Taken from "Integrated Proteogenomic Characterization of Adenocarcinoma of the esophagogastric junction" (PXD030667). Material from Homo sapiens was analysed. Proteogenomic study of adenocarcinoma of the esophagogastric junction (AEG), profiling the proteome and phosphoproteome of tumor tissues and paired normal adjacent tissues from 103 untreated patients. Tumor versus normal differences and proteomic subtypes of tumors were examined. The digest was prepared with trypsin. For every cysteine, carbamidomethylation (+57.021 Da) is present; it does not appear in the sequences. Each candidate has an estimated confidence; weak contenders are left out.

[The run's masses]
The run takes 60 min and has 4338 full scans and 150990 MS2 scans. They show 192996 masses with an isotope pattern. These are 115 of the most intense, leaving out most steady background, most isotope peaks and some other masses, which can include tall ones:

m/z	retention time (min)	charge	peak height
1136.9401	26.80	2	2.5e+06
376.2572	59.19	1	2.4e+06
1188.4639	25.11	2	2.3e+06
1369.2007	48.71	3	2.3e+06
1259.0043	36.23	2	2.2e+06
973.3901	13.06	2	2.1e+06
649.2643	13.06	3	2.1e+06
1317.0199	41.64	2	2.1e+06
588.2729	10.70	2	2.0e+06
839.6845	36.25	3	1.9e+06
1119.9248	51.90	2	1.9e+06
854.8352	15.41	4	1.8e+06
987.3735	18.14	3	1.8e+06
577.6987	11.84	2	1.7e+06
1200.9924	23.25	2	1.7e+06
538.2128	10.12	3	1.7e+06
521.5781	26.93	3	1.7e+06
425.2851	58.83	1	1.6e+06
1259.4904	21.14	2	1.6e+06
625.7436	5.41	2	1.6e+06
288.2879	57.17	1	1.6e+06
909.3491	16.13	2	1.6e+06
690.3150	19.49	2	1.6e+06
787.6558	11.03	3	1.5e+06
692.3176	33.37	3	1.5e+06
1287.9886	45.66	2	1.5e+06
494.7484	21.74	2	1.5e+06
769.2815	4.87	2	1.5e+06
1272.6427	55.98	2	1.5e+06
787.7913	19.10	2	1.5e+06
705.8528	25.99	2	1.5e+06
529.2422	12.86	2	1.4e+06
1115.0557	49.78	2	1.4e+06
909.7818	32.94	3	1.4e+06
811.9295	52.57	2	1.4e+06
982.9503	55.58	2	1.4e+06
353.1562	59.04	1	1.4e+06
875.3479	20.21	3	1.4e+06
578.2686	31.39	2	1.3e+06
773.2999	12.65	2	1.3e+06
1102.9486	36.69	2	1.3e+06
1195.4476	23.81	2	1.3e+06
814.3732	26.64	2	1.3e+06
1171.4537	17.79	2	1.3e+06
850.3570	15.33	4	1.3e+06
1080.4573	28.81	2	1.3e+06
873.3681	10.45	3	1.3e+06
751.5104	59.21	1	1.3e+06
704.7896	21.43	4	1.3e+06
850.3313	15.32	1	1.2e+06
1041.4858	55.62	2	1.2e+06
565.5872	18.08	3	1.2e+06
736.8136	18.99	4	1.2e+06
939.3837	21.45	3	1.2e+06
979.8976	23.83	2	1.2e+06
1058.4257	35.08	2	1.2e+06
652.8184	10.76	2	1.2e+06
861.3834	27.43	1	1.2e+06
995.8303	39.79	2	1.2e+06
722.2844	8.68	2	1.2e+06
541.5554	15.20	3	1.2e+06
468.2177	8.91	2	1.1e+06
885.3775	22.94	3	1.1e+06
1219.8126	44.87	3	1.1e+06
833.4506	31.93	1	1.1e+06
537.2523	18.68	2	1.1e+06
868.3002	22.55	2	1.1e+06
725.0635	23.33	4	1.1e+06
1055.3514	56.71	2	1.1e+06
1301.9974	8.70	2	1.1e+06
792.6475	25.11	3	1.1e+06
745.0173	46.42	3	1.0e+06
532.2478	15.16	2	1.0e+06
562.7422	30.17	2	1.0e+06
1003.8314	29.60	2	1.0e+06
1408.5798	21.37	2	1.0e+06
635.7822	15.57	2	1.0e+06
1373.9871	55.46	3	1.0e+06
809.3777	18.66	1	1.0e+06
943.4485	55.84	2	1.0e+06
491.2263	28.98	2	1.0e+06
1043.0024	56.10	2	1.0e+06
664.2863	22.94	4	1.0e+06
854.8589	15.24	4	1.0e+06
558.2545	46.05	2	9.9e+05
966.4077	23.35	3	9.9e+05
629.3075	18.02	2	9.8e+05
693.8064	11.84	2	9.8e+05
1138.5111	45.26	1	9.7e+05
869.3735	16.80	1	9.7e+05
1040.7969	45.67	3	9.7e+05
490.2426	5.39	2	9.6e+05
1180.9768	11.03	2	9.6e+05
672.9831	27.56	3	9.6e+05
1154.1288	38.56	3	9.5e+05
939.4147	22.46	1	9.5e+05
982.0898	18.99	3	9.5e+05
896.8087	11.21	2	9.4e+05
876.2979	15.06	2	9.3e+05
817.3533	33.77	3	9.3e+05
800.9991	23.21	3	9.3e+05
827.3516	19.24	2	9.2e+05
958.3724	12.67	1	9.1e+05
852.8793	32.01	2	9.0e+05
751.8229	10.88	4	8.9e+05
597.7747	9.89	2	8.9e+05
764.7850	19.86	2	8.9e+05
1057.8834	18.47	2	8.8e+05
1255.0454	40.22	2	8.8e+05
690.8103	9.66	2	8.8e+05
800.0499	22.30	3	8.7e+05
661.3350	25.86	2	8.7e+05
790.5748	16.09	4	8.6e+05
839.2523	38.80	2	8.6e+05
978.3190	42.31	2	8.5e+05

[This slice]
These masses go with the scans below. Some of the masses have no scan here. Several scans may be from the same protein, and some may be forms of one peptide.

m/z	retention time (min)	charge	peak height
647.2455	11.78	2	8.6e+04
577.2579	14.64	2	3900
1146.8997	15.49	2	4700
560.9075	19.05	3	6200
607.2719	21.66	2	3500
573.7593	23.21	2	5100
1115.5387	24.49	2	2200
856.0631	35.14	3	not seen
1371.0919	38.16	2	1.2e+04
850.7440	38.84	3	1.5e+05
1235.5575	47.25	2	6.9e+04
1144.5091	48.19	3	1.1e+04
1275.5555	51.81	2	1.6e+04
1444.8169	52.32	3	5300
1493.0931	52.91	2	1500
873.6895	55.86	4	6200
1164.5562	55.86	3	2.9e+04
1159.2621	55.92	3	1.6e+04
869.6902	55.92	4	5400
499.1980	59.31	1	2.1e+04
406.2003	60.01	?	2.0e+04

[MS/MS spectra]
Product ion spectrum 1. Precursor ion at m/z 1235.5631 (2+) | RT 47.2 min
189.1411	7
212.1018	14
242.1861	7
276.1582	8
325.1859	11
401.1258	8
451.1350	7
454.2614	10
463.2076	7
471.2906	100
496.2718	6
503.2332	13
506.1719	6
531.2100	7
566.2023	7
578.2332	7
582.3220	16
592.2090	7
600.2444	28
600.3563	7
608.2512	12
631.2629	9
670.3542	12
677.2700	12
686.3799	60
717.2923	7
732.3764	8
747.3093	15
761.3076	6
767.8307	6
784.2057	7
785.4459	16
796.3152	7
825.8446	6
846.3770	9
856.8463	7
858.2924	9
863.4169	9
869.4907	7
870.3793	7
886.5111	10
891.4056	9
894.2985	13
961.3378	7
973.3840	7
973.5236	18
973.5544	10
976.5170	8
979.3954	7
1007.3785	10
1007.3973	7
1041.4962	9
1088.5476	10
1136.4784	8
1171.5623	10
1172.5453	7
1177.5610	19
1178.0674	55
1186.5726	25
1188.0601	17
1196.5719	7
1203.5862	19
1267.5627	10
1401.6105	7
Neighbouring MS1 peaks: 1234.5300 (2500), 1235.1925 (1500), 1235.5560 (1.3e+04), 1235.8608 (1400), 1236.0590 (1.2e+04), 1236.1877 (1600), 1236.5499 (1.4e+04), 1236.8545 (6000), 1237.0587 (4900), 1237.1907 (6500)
Candidate peptides: {"KYSS(+79.97)CSTIFLDDSTVSQPNLK": "35%", "KYS(+79.97)SCSTIFLDDSTVSQPNLK": "35%", "KYSSCS(+79.97)TIFLDDSTVSQPNLK": "15%", "KYSSCST(+79.97)IFLDDSTVSQPNLK": "10%"}
The site of the modification is ambiguous.
Peak labels (best match):
- y4, 471.2906
- y6, 686.3799
- y7, 785.4459
- y8, 886.5111
- y9, 973.5236
- y10, 1088.5476
- y11, 1203.5862
- y13^2+, 732.3764
- b7, 894.2985
- b8, 1007.3973
- b10, 1267.5627
- y2-H2O, 242.1861
- y4-NH3, 454.2614
- y5-NH3, 582.3220
- b5-H3PO4, 608.2512
- b7-H3PO4, 796.3152
- a8, 979.3954
- precursor-H3PO4^2+, 1186.5726
- internal PN, 212.1018
- internal PNL, 325.1859

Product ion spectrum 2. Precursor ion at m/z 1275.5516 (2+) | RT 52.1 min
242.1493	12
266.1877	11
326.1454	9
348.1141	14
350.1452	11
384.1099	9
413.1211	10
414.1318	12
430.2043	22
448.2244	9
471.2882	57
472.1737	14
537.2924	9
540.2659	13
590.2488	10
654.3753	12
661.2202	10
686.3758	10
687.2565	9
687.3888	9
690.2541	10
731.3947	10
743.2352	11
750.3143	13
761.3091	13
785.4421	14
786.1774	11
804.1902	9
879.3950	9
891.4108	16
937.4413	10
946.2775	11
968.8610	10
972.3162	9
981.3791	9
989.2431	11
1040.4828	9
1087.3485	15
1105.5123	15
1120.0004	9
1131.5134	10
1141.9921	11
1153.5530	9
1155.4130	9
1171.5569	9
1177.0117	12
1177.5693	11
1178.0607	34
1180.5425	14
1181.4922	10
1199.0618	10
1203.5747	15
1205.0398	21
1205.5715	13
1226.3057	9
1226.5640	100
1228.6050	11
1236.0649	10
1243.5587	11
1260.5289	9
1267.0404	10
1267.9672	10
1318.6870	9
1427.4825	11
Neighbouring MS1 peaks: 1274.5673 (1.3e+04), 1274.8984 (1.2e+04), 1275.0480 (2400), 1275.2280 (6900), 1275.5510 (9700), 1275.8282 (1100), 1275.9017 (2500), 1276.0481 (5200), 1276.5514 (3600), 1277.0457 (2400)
Candidate peptides: {"KYS(+79.97)S(+79.97)CSTIFLDDSTVSQPNLK": "15%", "KYSS(+79.97)CS(+79.97)TIFLDDSTVSQPNLK": "15%", "KY(+79.97)S(+79.97)SCSTIFLDDSTVSQPNLK": "15%", "KYS(+79.97)SCS(+79.97)TIFLDDSTVSQPNLK": "10%"}
The site of the modification is ambiguous.
Peak labels (best match):
- y4, 471.2882
- y6, 686.3758
- y7, 785.4421
- y11, 1203.5747
- b5, 786.1774
- b8, 1087.3485

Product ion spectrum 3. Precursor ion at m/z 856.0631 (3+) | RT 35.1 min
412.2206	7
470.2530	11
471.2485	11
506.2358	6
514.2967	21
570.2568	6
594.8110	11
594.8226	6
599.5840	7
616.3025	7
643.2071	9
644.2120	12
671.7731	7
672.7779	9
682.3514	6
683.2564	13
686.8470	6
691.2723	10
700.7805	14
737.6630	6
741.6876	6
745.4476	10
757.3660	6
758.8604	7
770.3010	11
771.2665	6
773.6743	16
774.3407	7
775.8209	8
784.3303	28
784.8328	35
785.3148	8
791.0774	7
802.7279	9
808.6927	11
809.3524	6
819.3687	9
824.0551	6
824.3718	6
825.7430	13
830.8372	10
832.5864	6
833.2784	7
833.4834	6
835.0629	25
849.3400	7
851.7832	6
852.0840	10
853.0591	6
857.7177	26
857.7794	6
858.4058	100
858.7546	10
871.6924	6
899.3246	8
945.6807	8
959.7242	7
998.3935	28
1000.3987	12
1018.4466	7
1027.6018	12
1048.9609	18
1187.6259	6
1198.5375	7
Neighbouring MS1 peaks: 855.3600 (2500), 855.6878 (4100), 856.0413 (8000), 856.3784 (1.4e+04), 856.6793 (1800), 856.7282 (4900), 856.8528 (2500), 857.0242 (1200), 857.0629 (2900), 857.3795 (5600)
Candidate peptides: {"RT(+79.97)PTM(+15.99)PQEEAAACPPHILPPEK": "70%", "RTPT(+79.97)M(+15.99)PQEEAAACPPHILPPEK": "20%"}
The site of the modification is ambiguous.
Peak labels (best match):
- y4, 470.2530
- y7, 833.4834
- y9, 1027.6018
- y9^2+, 514.2967
- y10, 1187.6259
- b5, 683.2564
- b13^2+, 770.3010
- b18^2+, 1048.9609
- b10-H3PO4^2+, 570.2568

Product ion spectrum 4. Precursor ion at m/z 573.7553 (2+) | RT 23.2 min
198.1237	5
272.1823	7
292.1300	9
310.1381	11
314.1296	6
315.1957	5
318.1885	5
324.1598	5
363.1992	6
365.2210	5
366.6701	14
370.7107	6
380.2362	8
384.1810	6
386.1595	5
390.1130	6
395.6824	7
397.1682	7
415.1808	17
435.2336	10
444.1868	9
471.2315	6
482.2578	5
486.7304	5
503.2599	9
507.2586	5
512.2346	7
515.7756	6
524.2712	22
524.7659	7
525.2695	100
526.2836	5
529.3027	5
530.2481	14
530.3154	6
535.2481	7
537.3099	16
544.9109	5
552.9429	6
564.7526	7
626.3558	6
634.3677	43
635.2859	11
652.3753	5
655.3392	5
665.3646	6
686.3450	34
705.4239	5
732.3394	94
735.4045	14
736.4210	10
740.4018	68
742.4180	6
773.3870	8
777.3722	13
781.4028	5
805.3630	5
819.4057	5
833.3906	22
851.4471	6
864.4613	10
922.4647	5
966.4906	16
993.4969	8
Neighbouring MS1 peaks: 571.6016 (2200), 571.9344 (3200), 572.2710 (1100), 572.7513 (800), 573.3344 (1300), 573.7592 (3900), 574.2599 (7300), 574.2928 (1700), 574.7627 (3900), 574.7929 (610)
Candidate peptides: {"SPETPPVS(+79.97)PR": "99%"}
Peak labels:
- y5, 635.2859
- y6, 732.3394
- y6^2+, 366.6701
- y7, 833.3906
- y9^2+, 530.2481
- b3, 314.1296
- b4, 415.1808
- b5, 512.2346
- y5-H3PO4, 537.3099
- y6-H3PO4, 634.3677
- y7-H3PO4, 735.4045
- y8-H3PO4, 864.4613
- b4-H2O, 397.1682
- b8-H3PO4, 777.3722
- precursor-H3PO4^2+, 524.7659
- precursor-H2O^2+, 564.7526

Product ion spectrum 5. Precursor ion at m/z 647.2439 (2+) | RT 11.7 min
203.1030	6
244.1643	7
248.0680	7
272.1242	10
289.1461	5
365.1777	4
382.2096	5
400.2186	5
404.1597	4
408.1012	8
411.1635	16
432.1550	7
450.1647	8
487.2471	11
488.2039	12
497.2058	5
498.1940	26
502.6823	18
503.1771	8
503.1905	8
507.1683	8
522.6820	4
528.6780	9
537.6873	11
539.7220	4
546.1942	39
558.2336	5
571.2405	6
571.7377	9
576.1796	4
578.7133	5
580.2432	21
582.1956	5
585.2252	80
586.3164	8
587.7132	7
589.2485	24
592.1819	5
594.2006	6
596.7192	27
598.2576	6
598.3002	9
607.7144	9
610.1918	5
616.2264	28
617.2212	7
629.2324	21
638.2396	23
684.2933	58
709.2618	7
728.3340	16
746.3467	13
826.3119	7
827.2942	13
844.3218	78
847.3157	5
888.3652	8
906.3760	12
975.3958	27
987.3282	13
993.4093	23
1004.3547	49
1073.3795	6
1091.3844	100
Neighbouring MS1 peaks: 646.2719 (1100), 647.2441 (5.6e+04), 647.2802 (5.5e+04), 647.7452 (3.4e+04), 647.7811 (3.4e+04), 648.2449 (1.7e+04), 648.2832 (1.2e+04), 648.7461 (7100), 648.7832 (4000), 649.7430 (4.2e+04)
Candidate peptides: {"TTSCCVSSS(+79.97)PK": "95%"}
Peak labels:
- y2, 244.1643
- y3, 411.1635
- y4, 498.1940
- y5, 585.2252
- y6, 684.2933
- y7, 844.3218
- y8, 1004.3547
- y8^2+, 502.6823
- y9, 1091.3844
- y9^2+, 546.1942
- y10^2+, 596.7192
- b2, 203.1030
- b4, 450.1647
- b5, 610.1918
- b6, 709.2618
- y4-H3PO4, 400.2186
- y5-H3PO4, 487.2471
- y6-H3PO4, 586.3164
- y7-H3PO4, 746.3467
- y7-H2O, 826.3119
- y7-NH3, 827.2942
- y8-H3PO4, 906.3760
- y8-NH3, 987.3282
- y9-H3PO4, 993.4093
- y9-H2O, 1073.3795
- y9-H3PO4^2+, 497.2058
- y9-NH3^2+, 537.6873
- y10-H2O^2+, 587.7132
- b3-H2O, 272.1242
- b4-H2O, 432.1550
- b5-H2O, 592.1819
- a5, 582.1956
- precursor-H3PO4^2+, 598.2576
- precursor-H2O^2+, 638.2396
- internal SC, 248.0680
- internal SCC, 408.1012
- internal SCCV, 507.1683

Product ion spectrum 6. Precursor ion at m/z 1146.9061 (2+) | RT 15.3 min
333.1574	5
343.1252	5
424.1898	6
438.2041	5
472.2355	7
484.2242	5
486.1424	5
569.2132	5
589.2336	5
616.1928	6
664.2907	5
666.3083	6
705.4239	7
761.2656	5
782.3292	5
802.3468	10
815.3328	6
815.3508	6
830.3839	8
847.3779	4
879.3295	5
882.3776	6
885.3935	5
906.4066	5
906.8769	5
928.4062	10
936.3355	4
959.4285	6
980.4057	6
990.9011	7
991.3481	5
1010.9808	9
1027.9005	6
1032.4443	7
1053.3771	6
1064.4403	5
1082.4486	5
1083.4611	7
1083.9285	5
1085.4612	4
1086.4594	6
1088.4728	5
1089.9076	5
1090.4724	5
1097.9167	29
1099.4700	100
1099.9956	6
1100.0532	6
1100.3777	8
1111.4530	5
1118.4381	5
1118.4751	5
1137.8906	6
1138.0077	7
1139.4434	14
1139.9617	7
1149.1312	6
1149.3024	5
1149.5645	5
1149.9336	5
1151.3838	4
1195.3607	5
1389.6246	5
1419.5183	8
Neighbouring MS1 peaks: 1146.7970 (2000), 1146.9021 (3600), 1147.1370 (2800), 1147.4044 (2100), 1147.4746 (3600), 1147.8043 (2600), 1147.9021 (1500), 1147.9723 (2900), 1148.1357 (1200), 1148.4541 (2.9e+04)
Candidate peptides: unknown

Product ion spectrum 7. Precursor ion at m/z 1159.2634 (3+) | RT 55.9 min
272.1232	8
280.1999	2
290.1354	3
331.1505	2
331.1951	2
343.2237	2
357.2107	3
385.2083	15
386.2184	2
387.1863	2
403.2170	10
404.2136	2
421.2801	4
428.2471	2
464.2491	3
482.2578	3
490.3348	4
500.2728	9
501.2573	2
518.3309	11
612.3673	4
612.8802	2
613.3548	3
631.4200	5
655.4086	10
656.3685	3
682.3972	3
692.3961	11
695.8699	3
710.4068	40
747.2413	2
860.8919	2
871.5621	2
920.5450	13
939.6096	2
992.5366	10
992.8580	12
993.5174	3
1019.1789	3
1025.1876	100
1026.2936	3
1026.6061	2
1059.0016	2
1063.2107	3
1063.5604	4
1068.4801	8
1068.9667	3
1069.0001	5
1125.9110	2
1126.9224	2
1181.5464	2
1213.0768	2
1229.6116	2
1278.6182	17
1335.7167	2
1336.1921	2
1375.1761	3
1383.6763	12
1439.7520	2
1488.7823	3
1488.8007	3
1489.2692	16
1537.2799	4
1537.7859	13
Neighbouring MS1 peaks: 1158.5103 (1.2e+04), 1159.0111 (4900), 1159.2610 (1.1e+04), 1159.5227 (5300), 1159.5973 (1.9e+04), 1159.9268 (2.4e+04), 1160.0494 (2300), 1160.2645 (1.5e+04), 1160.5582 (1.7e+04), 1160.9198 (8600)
Candidate peptides: {"TSTLPPLPLPPLLPGDDDMDS(+79.97)PKETLPSKPVK": "85%"}
Peak labels:
- y6, 655.4086
- y11^2+, 612.3673
- y12^2+, 695.8699
- y19^2+, 1068.4801
- y21^2+, 1181.5464
- y23^2+, 1278.6182
- y25^2+, 1383.6763
- y27^2+, 1488.7823
- y28^2+, 1537.2799
- b3, 290.1354
- b4, 403.2170
- b5, 500.2728
- b7, 710.4068
- b9, 920.5450
- y23-H3PO4^2+, 1229.6116
- y25-NH3^2+, 1375.1761
- y27-H3PO4^2+, 1439.7520
- b3-H2O, 272.1232
- b4-H2O, 385.2083
- b5-H2O, 482.2578
- b7-H2O, 692.3961
- internal LPPL, 421.2801
- internal PPLPL, 518.3309
- internal PLPPLL, 631.4200
- y28^2+ isotope, 1537.7859

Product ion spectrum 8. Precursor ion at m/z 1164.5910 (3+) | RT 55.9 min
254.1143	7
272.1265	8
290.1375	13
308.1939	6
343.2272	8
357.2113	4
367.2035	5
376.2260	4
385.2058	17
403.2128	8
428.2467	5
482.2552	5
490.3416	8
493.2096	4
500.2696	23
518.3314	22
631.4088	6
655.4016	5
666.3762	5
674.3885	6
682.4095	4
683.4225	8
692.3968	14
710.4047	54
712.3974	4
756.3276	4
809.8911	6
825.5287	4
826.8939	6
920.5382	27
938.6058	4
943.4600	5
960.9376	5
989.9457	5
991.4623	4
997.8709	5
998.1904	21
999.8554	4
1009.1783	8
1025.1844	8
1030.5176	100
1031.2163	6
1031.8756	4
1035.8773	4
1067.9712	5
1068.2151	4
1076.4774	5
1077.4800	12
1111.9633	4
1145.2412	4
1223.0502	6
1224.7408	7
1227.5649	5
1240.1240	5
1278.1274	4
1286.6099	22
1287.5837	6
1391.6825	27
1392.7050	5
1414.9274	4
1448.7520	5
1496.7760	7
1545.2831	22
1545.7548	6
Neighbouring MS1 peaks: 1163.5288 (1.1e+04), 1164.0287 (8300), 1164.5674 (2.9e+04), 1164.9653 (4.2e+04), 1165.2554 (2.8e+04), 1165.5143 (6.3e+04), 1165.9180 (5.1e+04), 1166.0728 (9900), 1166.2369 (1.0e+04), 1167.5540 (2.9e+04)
Against scan 7, this peptide measures about 15.98 Da heavier. The peaks in common include scan 7's b3, b4, b5, b7, b9 and y6. Moved by the same mass, divided by the ion's charge: that scan's y19^2+ to 1076.4774, y23^2+ to 1286.6099, y25^2+ to 1391.6825, y27^2+ to 1496.7760, y28^2+ to 1545.2831.
Candidate peptides: {"TSTLPPLPLPPLLPGDDDM(+15.99)DS(+79.97)PKETLPSKPVK": "60%", "TSTLPPLPLPPLLPGDDDM(+15.99)DSPKET(+79.97)LPSKPVK": "20%", "TSTLPPLPLPPLLPGDDDM(+15.99)DSPKETLPS(+79.97)KPVK": "10%"}
The site of the modification is ambiguous.
Peak labels (best match):
- y3, 343.2272
- y6, 655.4016
- y14^2+, 826.8939
- y19^2+, 1076.4774
- y23^2+, 1286.6099
- y25^2+, 1391.6825
- y27^2+, 1496.7760
- y28^2+, 1545.2831
- y29^3+, 1068.2151
- b3, 290.1375
- b4, 403.2128
- b5, 500.2696
- b7, 710.4047
- b9, 920.5382
- y19-NH3^2+, 1067.9712
- y23-NH3^2+, 1278.1274
- b3-H2O, 272.1265
- b4-H2O, 385.2058
- b5-H2O, 482.2552
- b7-H2O, 692.3968
- a7, 682.4095
- internal LPP, 308.1939
- internal PPLPL, 518.3314
- internal PKETLP, 666.3762

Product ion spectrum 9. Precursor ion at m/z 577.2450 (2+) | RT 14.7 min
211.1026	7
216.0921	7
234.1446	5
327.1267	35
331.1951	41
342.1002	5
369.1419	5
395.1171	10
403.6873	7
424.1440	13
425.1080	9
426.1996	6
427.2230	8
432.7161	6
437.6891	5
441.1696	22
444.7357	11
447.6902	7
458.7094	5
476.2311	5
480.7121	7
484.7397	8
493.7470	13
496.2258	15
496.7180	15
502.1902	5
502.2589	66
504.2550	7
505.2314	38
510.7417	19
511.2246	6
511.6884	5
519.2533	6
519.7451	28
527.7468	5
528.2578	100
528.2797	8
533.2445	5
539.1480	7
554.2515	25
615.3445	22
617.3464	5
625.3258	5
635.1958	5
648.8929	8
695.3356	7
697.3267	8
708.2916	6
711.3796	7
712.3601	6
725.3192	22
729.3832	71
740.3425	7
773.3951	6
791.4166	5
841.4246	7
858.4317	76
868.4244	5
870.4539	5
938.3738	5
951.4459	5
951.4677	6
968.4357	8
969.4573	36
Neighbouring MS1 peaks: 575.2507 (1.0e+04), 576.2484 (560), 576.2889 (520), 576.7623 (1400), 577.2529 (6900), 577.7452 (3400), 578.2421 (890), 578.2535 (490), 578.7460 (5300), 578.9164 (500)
Candidate peptides: {"S(+79.97)QENLGNPSK": "99%"}
Peak labels:
- y2, 234.1446
- y3, 331.1951
- y5, 502.2589
- y6, 615.3445
- y7, 729.3832
- y8, 858.4317
- y9^2+, 493.7470
- b3, 425.1080
- b4, 539.1480
- y4-H2O, 427.2230
- y7-H2O, 711.3796
- y7-NH3, 712.3601
- y9-NH3, 969.4573
- y9-H2O^2+, 484.7397
- b3-H3PO4, 327.1267
- b4-H3PO4, 441.1696
- b5-H3PO4, 554.2515
- b5-NH3, 635.1958
- b7-H3PO4, 725.3192
- precursor-H3PO4^2+, 528.2578

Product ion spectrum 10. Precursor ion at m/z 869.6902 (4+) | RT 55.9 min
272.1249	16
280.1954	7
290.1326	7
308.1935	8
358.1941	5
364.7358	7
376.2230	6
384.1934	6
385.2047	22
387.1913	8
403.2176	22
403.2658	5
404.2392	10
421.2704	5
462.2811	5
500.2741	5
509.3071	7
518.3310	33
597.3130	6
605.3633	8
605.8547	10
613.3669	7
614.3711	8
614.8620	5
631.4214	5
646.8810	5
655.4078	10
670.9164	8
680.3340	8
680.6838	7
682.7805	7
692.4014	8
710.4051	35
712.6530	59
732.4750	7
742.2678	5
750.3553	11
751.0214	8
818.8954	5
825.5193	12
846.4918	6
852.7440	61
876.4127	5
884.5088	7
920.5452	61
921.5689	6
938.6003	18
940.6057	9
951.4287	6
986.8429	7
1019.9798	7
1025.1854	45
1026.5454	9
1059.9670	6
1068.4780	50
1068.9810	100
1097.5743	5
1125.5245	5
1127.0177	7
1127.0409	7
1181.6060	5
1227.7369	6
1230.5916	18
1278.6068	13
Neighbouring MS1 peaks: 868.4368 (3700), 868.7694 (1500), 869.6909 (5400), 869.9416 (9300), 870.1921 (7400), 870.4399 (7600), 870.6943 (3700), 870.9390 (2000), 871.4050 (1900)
Same neutral mass as scan 7, at another charge and at about the same time. Recurring here: scan 7's b3, b4, b5, b7, b9, y6, y19^2+ and y23^2+.
Candidate peptides: {"TSTLPPLPLPPLLPGDDDMDS(+79.97)PKETLPSKPVK": "75%", "TSTLPPLPLPPLLPGDDDMDSPKET(+79.97)LPSKPVK": "15%"}
The site of the modification is ambiguous.
Peak labels (best match):
- y6, 655.4078
- y14^2+, 818.8954
- y15^2+, 876.4127
- y19^2+, 1068.4780
- y19^3+, 712.6530
- y20^3+, 750.3553
- y23^2+, 1278.6068
- y23^3+, 852.7440
- y28^3+, 1025.1854
- b3, 290.1326
- b4, 403.2176
- b5, 500.2741
- b6, 597.3130
- b7, 710.4051
- b9, 920.5452
- b12, 1227.7369
- y12-H3PO4^2+, 646.8810
- y19-NH3^2+, 1059.9670
- b3-H2O, 272.1249
- b4-H2O, 385.2047
- b7-H2O, 692.4014
- b23-H2O^2+, 1230.5916
- internal LPP, 308.1935
- internal PSKPV, 509.3071
- internal PPLPL, 518.3310
- y19^2+ isotope, 1068.9810

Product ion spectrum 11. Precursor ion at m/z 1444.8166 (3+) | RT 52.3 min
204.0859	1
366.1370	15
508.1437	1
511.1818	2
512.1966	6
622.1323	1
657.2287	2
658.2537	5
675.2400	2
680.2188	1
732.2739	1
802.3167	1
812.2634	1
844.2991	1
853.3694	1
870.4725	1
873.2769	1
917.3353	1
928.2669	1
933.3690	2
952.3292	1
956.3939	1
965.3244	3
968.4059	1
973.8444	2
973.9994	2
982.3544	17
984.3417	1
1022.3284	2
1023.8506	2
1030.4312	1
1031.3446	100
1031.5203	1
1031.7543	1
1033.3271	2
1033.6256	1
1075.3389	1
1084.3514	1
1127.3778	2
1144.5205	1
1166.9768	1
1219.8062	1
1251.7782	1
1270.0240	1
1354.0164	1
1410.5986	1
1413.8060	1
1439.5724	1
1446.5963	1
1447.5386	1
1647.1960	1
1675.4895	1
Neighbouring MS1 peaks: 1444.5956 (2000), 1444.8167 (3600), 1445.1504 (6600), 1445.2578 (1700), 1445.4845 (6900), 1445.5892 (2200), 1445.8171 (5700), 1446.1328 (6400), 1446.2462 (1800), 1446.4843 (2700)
Candidate peptides: {"S(+79.97)YGMYEDYENEQYGEYEGDEEEDMGKEDYDDFT(+79.97)K": "20%", "SYGMYEDYENEQYGEYEGDEEEDMGKEDY(+79.97)DDFT(+79.97)K": "15%"}
The site of the modification is ambiguous.
Peak labels (best match):
- y7-H2O, 965.3244

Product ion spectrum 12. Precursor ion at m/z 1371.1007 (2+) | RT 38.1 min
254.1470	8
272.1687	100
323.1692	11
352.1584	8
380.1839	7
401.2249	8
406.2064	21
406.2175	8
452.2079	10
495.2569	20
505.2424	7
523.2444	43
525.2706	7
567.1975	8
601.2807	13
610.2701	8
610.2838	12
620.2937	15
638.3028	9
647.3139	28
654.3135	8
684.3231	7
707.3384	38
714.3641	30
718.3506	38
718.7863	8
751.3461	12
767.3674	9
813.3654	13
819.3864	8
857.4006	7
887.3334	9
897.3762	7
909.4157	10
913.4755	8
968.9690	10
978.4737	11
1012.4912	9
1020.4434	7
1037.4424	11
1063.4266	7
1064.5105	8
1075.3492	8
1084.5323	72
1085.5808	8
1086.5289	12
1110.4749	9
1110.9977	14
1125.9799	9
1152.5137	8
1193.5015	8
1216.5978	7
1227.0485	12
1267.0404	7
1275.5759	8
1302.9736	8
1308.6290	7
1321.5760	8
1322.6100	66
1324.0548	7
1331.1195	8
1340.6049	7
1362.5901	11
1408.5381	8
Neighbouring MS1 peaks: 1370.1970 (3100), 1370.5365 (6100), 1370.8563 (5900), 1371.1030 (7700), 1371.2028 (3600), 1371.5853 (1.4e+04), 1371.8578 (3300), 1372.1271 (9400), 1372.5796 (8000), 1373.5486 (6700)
Candidate peptides: {"PGPAEAPSPTASPSGDAS(+79.97)PPATAPYDPR": "50%", "PGPAEAPSPTAS(+79.97)PSGDASPPATAPYDPR": "25%", "PGPAEAPS(+79.97)PTASPSGDASPPATAPYDPR": "10%"}
The site of the modification is ambiguous.
Peak labels (best match):
- y2, 272.1687
- y5, 647.3139
- y6, 718.3506
- y7, 819.3864
- y10, 1084.5323
- b4, 323.1692
- b5, 452.2079
- b6, 523.2444
- b7, 620.2937
- b8, 707.3384
- y20-H3PO4^2+, 968.9690
- b6-H2O, 505.2424
- precursor-NH3^2+, 1362.5901

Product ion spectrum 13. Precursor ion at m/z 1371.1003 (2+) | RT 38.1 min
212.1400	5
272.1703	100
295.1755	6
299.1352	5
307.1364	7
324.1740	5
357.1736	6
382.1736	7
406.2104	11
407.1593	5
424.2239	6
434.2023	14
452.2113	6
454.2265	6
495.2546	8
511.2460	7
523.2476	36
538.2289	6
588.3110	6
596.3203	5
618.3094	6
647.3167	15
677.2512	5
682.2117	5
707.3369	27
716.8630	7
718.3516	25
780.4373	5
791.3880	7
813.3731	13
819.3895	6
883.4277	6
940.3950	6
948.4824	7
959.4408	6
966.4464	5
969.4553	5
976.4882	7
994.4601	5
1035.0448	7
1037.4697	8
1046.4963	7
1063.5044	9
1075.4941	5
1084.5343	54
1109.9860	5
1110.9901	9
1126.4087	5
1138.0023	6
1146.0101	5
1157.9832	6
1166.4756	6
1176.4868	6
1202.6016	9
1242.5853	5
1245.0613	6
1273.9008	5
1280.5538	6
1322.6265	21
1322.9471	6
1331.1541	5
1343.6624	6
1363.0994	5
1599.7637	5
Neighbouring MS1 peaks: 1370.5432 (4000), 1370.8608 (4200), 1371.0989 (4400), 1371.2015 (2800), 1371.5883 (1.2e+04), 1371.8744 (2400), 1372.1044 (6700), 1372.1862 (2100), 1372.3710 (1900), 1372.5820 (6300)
Candidate peptides: {"PGPAEAPSPTASPSGDAS(+79.97)PPATAPYDPR": "80%", "PGPAEAPSPTASPS(+79.97)GDASPPATAPYDPR": "5%"}
The site of the modification is ambiguous.
Peak labels (best match):
- y2, 272.1703
- y5, 647.3167
- y6, 718.3516
- y7, 819.3895
- y10, 1084.5343
- y22^2+, 1109.9860
- b5, 452.2113
- b6, 523.2476
- b8, 707.3369
- b11, 976.4882
- b12, 1063.5044
- y26-H3PO4^2+, 1245.0613
- b5-H2O, 434.2023
- a6, 495.2546
- a11, 948.4824
- internal SPTA, 357.1736
- internal PSPTA, 454.2265

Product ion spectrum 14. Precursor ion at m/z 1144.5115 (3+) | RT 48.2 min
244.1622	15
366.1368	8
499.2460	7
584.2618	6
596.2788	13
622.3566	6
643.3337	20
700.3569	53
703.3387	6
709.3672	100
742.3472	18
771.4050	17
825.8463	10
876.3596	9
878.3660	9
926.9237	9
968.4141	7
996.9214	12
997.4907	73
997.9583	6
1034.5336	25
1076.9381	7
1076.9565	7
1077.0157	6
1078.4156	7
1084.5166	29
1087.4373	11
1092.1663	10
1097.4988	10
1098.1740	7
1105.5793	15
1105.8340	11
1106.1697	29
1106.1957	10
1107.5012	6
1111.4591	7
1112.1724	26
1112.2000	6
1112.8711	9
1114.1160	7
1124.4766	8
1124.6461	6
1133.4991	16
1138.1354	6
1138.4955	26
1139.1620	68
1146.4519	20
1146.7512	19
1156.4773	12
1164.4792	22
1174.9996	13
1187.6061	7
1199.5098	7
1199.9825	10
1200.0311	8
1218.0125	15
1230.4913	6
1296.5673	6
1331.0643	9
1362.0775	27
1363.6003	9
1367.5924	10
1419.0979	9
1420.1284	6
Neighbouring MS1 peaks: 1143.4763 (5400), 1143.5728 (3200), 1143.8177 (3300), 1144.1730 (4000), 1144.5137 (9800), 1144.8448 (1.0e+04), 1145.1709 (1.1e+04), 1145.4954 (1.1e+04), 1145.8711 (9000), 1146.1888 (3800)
Candidate peptides: {"HLDMVLPEVASSCGPSTS(+79.97)PSNTSPEAGPSSQPK": "75%", "HLDMVLPEVASSCGPS(+79.97)TSPSNTSPEAGPSSQPK": "5%"}
The site of the modification is ambiguous.
Peak labels (best match):
- y2, 244.1622
- y6, 643.3337
- y7, 700.3569
- y8, 771.4050
- y10, 997.4907
- y10^2+, 499.2460
- y11, 1084.5166
- y15^2+, 742.3472
- y16^2+, 825.8463
- y17^2+, 876.3596
- y19^2+, 968.4141
- y20^2+, 996.9214
- y21^2+, 1076.9381
- y24^2+, 1199.5098
- y27^2+, 1362.0775
- b5, 596.2788
- b6, 709.3672
- b9, 1034.5336
- b10, 1105.5793
- b23^2+, 1218.0125
- b25^2+, 1331.0643
- y22-H2O^2+, 1111.4591
- y25-H3PO4^2+, 1200.0311
- precursor-H2O^3+, 1138.4955
- internal PSNTSP, 584.2618

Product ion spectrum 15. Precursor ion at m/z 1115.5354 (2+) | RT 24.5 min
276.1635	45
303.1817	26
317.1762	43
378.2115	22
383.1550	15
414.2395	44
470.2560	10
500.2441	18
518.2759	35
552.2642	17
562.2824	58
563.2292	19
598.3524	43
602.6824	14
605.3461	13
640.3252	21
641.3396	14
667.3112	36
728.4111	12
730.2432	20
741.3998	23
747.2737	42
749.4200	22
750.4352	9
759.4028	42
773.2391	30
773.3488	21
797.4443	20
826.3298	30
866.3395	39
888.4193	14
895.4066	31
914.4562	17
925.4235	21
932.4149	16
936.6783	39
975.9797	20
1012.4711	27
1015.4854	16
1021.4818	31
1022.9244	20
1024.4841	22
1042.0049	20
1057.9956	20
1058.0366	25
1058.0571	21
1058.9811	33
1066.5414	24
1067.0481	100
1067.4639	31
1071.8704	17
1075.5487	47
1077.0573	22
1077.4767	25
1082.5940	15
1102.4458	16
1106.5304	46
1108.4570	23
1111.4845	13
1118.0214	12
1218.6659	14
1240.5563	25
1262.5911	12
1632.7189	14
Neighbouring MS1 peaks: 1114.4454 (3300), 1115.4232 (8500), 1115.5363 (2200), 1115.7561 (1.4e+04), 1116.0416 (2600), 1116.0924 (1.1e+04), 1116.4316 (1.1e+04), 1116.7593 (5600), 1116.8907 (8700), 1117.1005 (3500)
Candidate peptides: {"ALPTSKPEGSLHS(+79.97)SPVGPSSSK": "50%", "ALPTSKPEGSLHSS(+79.97)PVGPSSSK": "10%"}
The site of the modification is ambiguous.
Peak labels (best match):
- y6, 562.2824
- y12, 1262.5911
- y16, 1632.7189
- b5, 470.2560
- b6, 598.3524
- b12, 1218.6659
- y10-H3PO4, 914.4562
- precursor-H3PO4^2+, 1066.5414
- precursor-H2O^2+, 1106.5304

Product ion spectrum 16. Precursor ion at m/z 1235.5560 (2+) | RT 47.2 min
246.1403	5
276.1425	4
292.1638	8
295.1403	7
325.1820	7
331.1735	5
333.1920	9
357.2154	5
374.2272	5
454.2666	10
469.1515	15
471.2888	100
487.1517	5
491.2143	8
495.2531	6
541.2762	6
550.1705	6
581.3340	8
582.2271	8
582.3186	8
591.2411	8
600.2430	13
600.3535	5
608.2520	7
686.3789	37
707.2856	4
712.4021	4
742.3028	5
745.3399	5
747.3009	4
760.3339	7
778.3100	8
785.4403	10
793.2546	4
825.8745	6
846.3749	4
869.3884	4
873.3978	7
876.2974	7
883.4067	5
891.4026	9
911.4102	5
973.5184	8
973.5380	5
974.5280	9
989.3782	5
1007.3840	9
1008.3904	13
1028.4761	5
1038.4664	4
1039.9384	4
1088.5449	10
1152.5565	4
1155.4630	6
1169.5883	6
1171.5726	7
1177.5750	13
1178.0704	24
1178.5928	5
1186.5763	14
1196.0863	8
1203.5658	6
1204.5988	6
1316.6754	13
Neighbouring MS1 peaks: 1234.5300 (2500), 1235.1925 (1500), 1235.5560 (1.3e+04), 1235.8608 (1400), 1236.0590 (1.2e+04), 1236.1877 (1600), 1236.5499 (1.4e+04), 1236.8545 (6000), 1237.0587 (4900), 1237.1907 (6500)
Candidate peptides: {"KYS(+79.97)SCSTIFLDDSTVSQPNLK": "45%", "KYSS(+79.97)CSTIFLDDSTVSQPNLK": "35%", "KYSSCS(+79.97)TIFLDDSTVSQPNLK": "15%"}
The site of the modification is ambiguous.
Peak labels (best match):
- y4, 471.2888
- y6, 686.3789
- y7, 785.4403
- y9, 973.5380
- y10, 1088.5449
- y11, 1203.5658
- y12, 1316.6754
- b2, 292.1638
- b6, 793.2546
- b8, 1007.3840
- y3-NH3, 357.2154
- y4-NH3, 454.2666
- y5-NH3, 582.3186
- b5-H3PO4, 608.2520
- b7-H2O, 876.2974
- b8-H2O, 989.3782
- b18-H2O^2+, 1039.9384
- precursor-H3PO4^2+, 1186.5763
- internal FLDD, 491.2143

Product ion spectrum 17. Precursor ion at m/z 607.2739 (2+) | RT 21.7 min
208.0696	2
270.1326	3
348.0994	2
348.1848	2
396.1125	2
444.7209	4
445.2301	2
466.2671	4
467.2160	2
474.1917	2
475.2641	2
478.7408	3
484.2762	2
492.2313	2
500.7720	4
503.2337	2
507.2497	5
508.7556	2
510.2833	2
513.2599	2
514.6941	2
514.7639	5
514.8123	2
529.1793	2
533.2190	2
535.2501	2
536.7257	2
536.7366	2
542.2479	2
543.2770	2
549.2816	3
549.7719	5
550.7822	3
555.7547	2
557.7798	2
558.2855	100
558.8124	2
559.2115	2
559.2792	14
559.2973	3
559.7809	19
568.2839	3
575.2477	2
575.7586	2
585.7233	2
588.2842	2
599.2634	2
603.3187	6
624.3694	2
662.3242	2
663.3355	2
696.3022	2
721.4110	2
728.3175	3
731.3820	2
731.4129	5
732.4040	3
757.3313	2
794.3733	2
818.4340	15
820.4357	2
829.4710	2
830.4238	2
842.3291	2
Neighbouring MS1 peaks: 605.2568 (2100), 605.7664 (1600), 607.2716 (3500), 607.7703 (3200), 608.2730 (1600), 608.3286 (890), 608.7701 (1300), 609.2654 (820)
Candidate peptides: {"DS(+79.97)ISKEDLAR": "75%"}
Peak labels:
- y5, 603.3187
- y6, 731.4129
- y7, 818.4340
- y8^2+, 466.2671
- y9^2+, 549.7719
- b3, 396.1125
- y9-H3PO4^2+, 500.7720
- b5-H3PO4, 513.2599
- b7-H3PO4, 757.3313
- precursor-H3PO4^2+, 558.2855

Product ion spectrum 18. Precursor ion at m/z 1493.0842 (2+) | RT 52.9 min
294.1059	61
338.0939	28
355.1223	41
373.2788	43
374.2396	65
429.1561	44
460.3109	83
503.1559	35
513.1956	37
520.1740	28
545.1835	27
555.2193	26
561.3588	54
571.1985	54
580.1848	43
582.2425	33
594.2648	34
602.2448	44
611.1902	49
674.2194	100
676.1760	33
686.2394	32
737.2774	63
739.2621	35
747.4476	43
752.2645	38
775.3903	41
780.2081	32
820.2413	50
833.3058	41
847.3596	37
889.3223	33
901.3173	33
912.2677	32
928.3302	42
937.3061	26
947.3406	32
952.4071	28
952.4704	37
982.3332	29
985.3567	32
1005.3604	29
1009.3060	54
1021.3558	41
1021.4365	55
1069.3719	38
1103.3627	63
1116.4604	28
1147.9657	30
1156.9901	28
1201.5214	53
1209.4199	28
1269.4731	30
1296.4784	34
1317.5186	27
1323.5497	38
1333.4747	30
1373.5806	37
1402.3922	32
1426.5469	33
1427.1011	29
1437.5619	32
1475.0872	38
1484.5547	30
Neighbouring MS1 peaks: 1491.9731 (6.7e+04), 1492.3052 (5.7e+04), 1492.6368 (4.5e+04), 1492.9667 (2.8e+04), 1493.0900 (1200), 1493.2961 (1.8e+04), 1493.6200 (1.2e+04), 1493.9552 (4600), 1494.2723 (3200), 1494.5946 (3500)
Candidate peptides: {"ENEEGDTGNWYSSDEDEGGS(+79.97)SVTSILK": "20%", "ENEEGDTGNWYS(+79.97)SDEDEGGSSVTSILK": "15%", "ENEEGDTGNWYSS(+79.97)DEDEGGSSVTSILK": "10%", "ENEEGDTGNWYSSDEDEGGSS(+79.97)VTSILK": "5%"}
The site of the modification is ambiguous.
Peak labels (best match):
- y3, 373.2788
- y4, 460.3109
- y5, 561.3588
- y7, 747.4476
- b6, 674.2194
- y21-NH3^2+, 1147.9657
- b3-H2O, 355.1223
- b9-H2O, 928.3302
- precursor-NH3^2+, 1484.5547

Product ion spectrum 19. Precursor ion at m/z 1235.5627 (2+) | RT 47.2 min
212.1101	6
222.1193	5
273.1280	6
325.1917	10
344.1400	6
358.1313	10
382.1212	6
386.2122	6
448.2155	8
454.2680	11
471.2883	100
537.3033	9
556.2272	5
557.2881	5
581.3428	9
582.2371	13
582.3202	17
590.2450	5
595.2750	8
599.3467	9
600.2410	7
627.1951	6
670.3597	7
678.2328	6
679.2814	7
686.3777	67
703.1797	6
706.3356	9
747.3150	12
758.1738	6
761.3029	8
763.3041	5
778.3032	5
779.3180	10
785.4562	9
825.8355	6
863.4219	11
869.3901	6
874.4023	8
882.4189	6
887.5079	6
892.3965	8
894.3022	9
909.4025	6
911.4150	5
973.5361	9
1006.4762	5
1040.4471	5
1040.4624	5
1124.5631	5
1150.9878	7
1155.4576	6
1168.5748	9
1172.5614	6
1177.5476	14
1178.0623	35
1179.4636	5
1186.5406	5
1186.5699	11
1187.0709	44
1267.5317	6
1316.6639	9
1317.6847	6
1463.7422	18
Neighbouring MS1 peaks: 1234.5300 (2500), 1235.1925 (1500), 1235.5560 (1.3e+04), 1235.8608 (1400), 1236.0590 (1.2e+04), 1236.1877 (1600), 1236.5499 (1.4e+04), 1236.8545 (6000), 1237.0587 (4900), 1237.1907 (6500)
Candidate peptides: {"KYSS(+79.97)CSTIFLDDSTVSQPNLK": "45%", "KYS(+79.97)SCSTIFLDDSTVSQPNLK": "30%", "KYSSCS(+79.97)TIFLDDSTVSQPNLK": "15%", "KYSSCST(+79.97)IFLDDSTVSQPNLK": "5%"}
The site of the modification is ambiguous.
Peak labels (best match):
- y4, 471.2883
- y5, 599.3467
- y6, 686.3777
- y7, 785.4562
- y9, 973.5361
- y12, 1316.6639
- y13, 1463.7422
- b7, 894.3022
- b10, 1267.5317
- y4-NH3, 454.2680
- y5-NH3, 582.3202
- b4-H3PO4, 448.2155
- b8-H3PO4, 909.4025
- b18-NH3^2+, 1040.4471
- precursor-H3PO4^2+, 1186.5699

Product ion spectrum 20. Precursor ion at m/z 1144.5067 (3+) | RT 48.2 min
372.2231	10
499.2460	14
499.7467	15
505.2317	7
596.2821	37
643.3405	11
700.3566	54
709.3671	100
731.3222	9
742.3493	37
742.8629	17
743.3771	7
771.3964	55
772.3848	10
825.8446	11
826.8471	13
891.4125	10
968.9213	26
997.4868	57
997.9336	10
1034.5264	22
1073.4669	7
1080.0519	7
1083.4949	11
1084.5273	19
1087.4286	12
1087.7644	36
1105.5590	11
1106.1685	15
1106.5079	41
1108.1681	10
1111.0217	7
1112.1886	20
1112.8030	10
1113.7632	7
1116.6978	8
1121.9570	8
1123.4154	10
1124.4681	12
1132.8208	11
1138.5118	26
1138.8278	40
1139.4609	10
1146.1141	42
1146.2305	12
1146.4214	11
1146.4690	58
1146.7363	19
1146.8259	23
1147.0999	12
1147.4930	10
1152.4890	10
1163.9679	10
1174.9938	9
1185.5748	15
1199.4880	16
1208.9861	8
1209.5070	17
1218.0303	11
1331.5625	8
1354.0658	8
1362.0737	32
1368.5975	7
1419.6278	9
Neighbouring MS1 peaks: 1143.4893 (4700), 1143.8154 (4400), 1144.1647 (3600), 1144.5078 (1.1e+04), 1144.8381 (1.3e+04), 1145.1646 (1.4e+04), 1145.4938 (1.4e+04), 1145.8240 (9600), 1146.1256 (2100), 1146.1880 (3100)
Candidate peptides: {"HLDMVLPEVASSCGPSTS(+79.97)PSNTSPEAGPSSQPK": "50%", "HLDMVLPEVAS(+79.97)SCGPSTSPSNTSPEAGPSSQPK": "15%", "HLDMVLPEVASS(+79.97)CGPSTSPSNTSPEAGPSSQPK": "10%", "HLDMVLPEVASSCGPS(+79.97)TSPSNTSPEAGPSSQPK": "5%"}
The site of the modification is ambiguous.
Peak labels (best match):
- y3, 372.2231
- y6, 643.3405
- y7, 700.3566
- y8, 771.3964
- y10, 997.4868
- y10^2+, 499.2460
- y11, 1084.5273
- y12, 1185.5748
- y15^2+, 742.3493
- y16^2+, 825.8446
- y23^2+, 1163.9679
- y24^2+, 1199.4880
- y27^2+, 1362.0737
- b5, 596.2821
- b6, 709.3671
- b9, 1034.5264
- b10, 1105.5590
- b17^2+, 891.4125
- b23^2+, 1218.0303
- b23-H2O^2+, 1208.9861
- b23-NH3^2+, 1209.5070
- precursor-H2O^3+, 1138.5118
- precursor-NH3^3+, 1138.8278
- y10^2+ isotope, 499.7467

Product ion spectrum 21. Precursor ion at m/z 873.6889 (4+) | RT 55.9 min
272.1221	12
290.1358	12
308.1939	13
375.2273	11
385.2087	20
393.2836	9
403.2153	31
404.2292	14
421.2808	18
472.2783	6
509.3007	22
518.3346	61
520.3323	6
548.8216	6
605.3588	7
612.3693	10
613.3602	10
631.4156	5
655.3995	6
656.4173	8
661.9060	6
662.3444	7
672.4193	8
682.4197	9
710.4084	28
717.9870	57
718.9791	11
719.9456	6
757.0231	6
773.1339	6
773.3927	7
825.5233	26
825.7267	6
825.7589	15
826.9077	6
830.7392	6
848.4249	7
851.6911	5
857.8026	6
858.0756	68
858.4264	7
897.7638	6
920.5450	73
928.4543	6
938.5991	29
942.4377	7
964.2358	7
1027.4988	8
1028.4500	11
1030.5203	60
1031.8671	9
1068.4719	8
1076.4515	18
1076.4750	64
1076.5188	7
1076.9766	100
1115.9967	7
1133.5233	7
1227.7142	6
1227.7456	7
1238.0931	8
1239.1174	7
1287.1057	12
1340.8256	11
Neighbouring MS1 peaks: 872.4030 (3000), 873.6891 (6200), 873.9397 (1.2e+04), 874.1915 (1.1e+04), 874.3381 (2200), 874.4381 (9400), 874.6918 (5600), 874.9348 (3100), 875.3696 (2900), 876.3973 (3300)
Compared with scan 7, the neutral mass is about 15.96 Da heavier. The peaks in common include scan 7's b3, b4, b7, b9 and y11^2+. Moved by the same mass, divided by the ion's charge: that scan's y19^2+ to 1076.4750.
Candidate peptides: {"TSTLPPLPLPPLLPGDDDM(+15.99)DS(+79.97)PKETLPSKPVK": "85%"}
Peak labels:
- y11^2+, 612.3693
- y14^2+, 826.9077
- y19^2+, 1076.4750
- y19^3+, 717.9870
- y22^2+, 1238.0931
- y22^3+, 825.7267
- y23^3+, 858.0756
- y28^3+, 1030.5203
- b3, 290.1358
- b4, 403.2153
- b7, 710.4084
- b9, 920.5450
- b12, 1227.7456
- b13, 1340.8256
- y19-H3PO4^2+, 1027.4988
- b3-H2O, 272.1221
- b4-H2O, 385.2087
- internal LPP, 308.1939
- internal LPPL, 421.2808
- internal KETL, 472.2783
- internal PPLPL, 518.3346
- internal PLPPLL, 631.4156
- y19^2+ isotope, 1076.9766

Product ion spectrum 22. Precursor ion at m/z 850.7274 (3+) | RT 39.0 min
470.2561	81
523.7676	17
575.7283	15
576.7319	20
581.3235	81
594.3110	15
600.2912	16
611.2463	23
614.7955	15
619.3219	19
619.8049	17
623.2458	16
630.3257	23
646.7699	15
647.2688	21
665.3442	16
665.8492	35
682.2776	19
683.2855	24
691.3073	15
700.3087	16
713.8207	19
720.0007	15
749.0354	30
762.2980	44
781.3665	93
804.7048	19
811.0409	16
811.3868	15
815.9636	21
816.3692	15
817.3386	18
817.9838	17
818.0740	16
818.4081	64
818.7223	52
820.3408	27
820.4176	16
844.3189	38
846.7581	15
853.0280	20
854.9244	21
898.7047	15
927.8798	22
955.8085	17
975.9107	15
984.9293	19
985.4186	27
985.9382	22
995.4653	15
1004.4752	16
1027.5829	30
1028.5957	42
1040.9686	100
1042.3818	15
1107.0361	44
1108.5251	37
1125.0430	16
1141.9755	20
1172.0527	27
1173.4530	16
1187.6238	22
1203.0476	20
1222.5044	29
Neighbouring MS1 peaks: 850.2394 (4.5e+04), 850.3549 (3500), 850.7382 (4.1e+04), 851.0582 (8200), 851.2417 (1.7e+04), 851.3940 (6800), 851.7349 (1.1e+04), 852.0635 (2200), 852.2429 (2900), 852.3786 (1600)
Candidate peptides: {"RTPT(+79.97)MPQEEAAACPPHILPPEK": "50%", "RT(+79.97)PTMPQEEAAACPPHILPPEK": "40%"}
The site of the modification is ambiguous.
Peak labels (best match):
- y4, 470.2561
- y9, 1027.5829
- y10, 1187.6238
- y10^2+, 594.3110
- y12^2+, 665.3442
- b9^2+, 575.7283
- b10^2+, 611.2463
- b11^2+, 646.7699
- b12^2+, 682.2776
- b13^2+, 762.2980
- b16^2+, 927.8798
- b18^2+, 1040.9686
- b17-NH3^2+, 975.9107
- precursor-H3PO4^3+, 818.0740
- b11^2+ isotope, 647.2688

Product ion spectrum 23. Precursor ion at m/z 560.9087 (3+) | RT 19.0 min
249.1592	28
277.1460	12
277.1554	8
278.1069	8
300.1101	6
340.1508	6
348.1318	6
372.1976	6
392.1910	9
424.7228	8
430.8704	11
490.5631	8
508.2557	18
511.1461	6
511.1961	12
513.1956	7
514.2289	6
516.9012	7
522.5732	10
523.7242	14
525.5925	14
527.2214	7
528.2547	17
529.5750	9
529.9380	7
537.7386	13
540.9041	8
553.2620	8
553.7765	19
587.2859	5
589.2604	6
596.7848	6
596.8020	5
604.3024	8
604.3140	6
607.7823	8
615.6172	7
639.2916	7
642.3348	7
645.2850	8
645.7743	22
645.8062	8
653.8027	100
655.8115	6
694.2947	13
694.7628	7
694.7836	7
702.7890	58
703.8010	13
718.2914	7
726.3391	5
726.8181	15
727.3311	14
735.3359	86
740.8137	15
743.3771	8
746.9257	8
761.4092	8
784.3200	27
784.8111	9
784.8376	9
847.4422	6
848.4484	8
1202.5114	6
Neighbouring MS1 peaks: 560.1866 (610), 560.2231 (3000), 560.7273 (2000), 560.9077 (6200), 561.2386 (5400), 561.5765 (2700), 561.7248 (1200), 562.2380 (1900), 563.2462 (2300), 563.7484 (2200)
Candidate peptides: {"LYNSEESRPYT(+79.97)NK": "70%", "LYNSEES(+79.97)RPYTNK": "30%"}
The site of the modification is ambiguous.
Peak labels (best match):
- y8^2+, 537.7386
- y10^2+, 645.7743
- y11^2+, 702.7890
- y12^2+, 784.3200
- b2, 277.1554
- y5-H3PO4, 604.3140
- y7-H3PO4, 847.4422
- y9-H3PO4^2+, 553.2620
- y10-H3PO4^2+, 596.7848
- y11-H3PO4^2+, 653.8027
- y12-H3PO4^2+, 735.3359
- b5-H2O, 589.2604
- b6-H2O, 718.2914
- a2, 249.1592
- precursor-H3PO4^3+, 528.2547

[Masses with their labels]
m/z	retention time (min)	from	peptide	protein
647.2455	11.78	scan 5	TTSCCVSSS(+79.97)PK	CCNY
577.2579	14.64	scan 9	S(+79.97)QENLGNPSK	FAM234A
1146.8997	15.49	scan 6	not assigned	-
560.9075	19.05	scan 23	LYNSEESRPYT(+79.97)NK (site uncertain)	CDK12
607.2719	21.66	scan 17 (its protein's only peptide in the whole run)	DS(+79.97)ISKEDLAR (uncertain)	PANK1, if the peptide is right (rests on one peptide)
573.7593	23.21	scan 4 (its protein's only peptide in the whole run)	SPETPPVS(+79.97)PR	IGSF9 (rests on one peptide)
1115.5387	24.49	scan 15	ALPTSKPEGSLHS(+79.97)SPVGPSSSK (uncertain)	ZC3H4, if the peptide is right
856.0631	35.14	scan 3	RT(+79.97)PTM(+15.99)PQEEAAACPPHILPPEK (site uncertain)	CDK12
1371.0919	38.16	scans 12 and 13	PGPAEAPSPTASPSGDAS(+79.97)PPATAPYDPR (site uncertain)	ZC3H4
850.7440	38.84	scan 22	RTPT(+79.97)MPQEEAAACPPHILPPEK (site uncertain)	CDK12
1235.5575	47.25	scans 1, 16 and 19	KYSS(+79.97)CSTIFLDDSTVSQPNLK (site uncertain)	CCNY
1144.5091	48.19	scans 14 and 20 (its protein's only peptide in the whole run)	HLDMVLPEVASSCGPSTS(+79.97)PSNTSPEAGPSSQPK (site uncertain)	IP6K1 (rests on one peptide)
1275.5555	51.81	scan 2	KYS(+79.97)S(+79.97)CSTIFLDDSTVSQPNLK (only a guess)	CCNY, if the peptide is right
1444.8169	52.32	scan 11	S(+79.97)YGMYEDYENEQYGEYEGDEEEDMGKEDYDDFT(+79.97)K (only a guess)	ZC3H4, if the peptide is right
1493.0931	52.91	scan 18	ENEEGDTGNWYSSDEDEGGS(+79.97)SVTSILK (only a guess)	ZC3H4, if the peptide is right
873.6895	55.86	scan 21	TSTLPPLPLPPLLPGDDDM(+15.99)DS(+79.97)PKETLPSKPVK	CDK12
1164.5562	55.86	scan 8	TSTLPPLPLPPLLPGDDDM(+15.99)DS(+79.97)PKETLPSKPVK (site uncertain)	CDK12
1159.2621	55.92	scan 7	TSTLPPLPLPPLLPGDDDMDS(+79.97)PKETLPSKPVK	CDK12
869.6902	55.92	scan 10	TSTLPPLPLPPLLPGDDDMDS(+79.97)PKETLPSKPVK (site uncertain)	CDK12
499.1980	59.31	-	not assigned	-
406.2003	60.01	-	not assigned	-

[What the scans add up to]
- Scans 1, 5, 16 and 19: 2 peptides of Cyclin-Y (CCNY, Q8ND76). These scans cover residues 4-14 and 97-117 of its 341 residues. Scan 2 may belong here too.
- Scans 3, 7, 8, 10, 21, 22 and 23: 3 peptides of Cyclin-dependent kinase 12 (CDK12, Q9NYV4). These scans cover residues 624-655, 883-895 and 1243-1264 of its 1490 residues.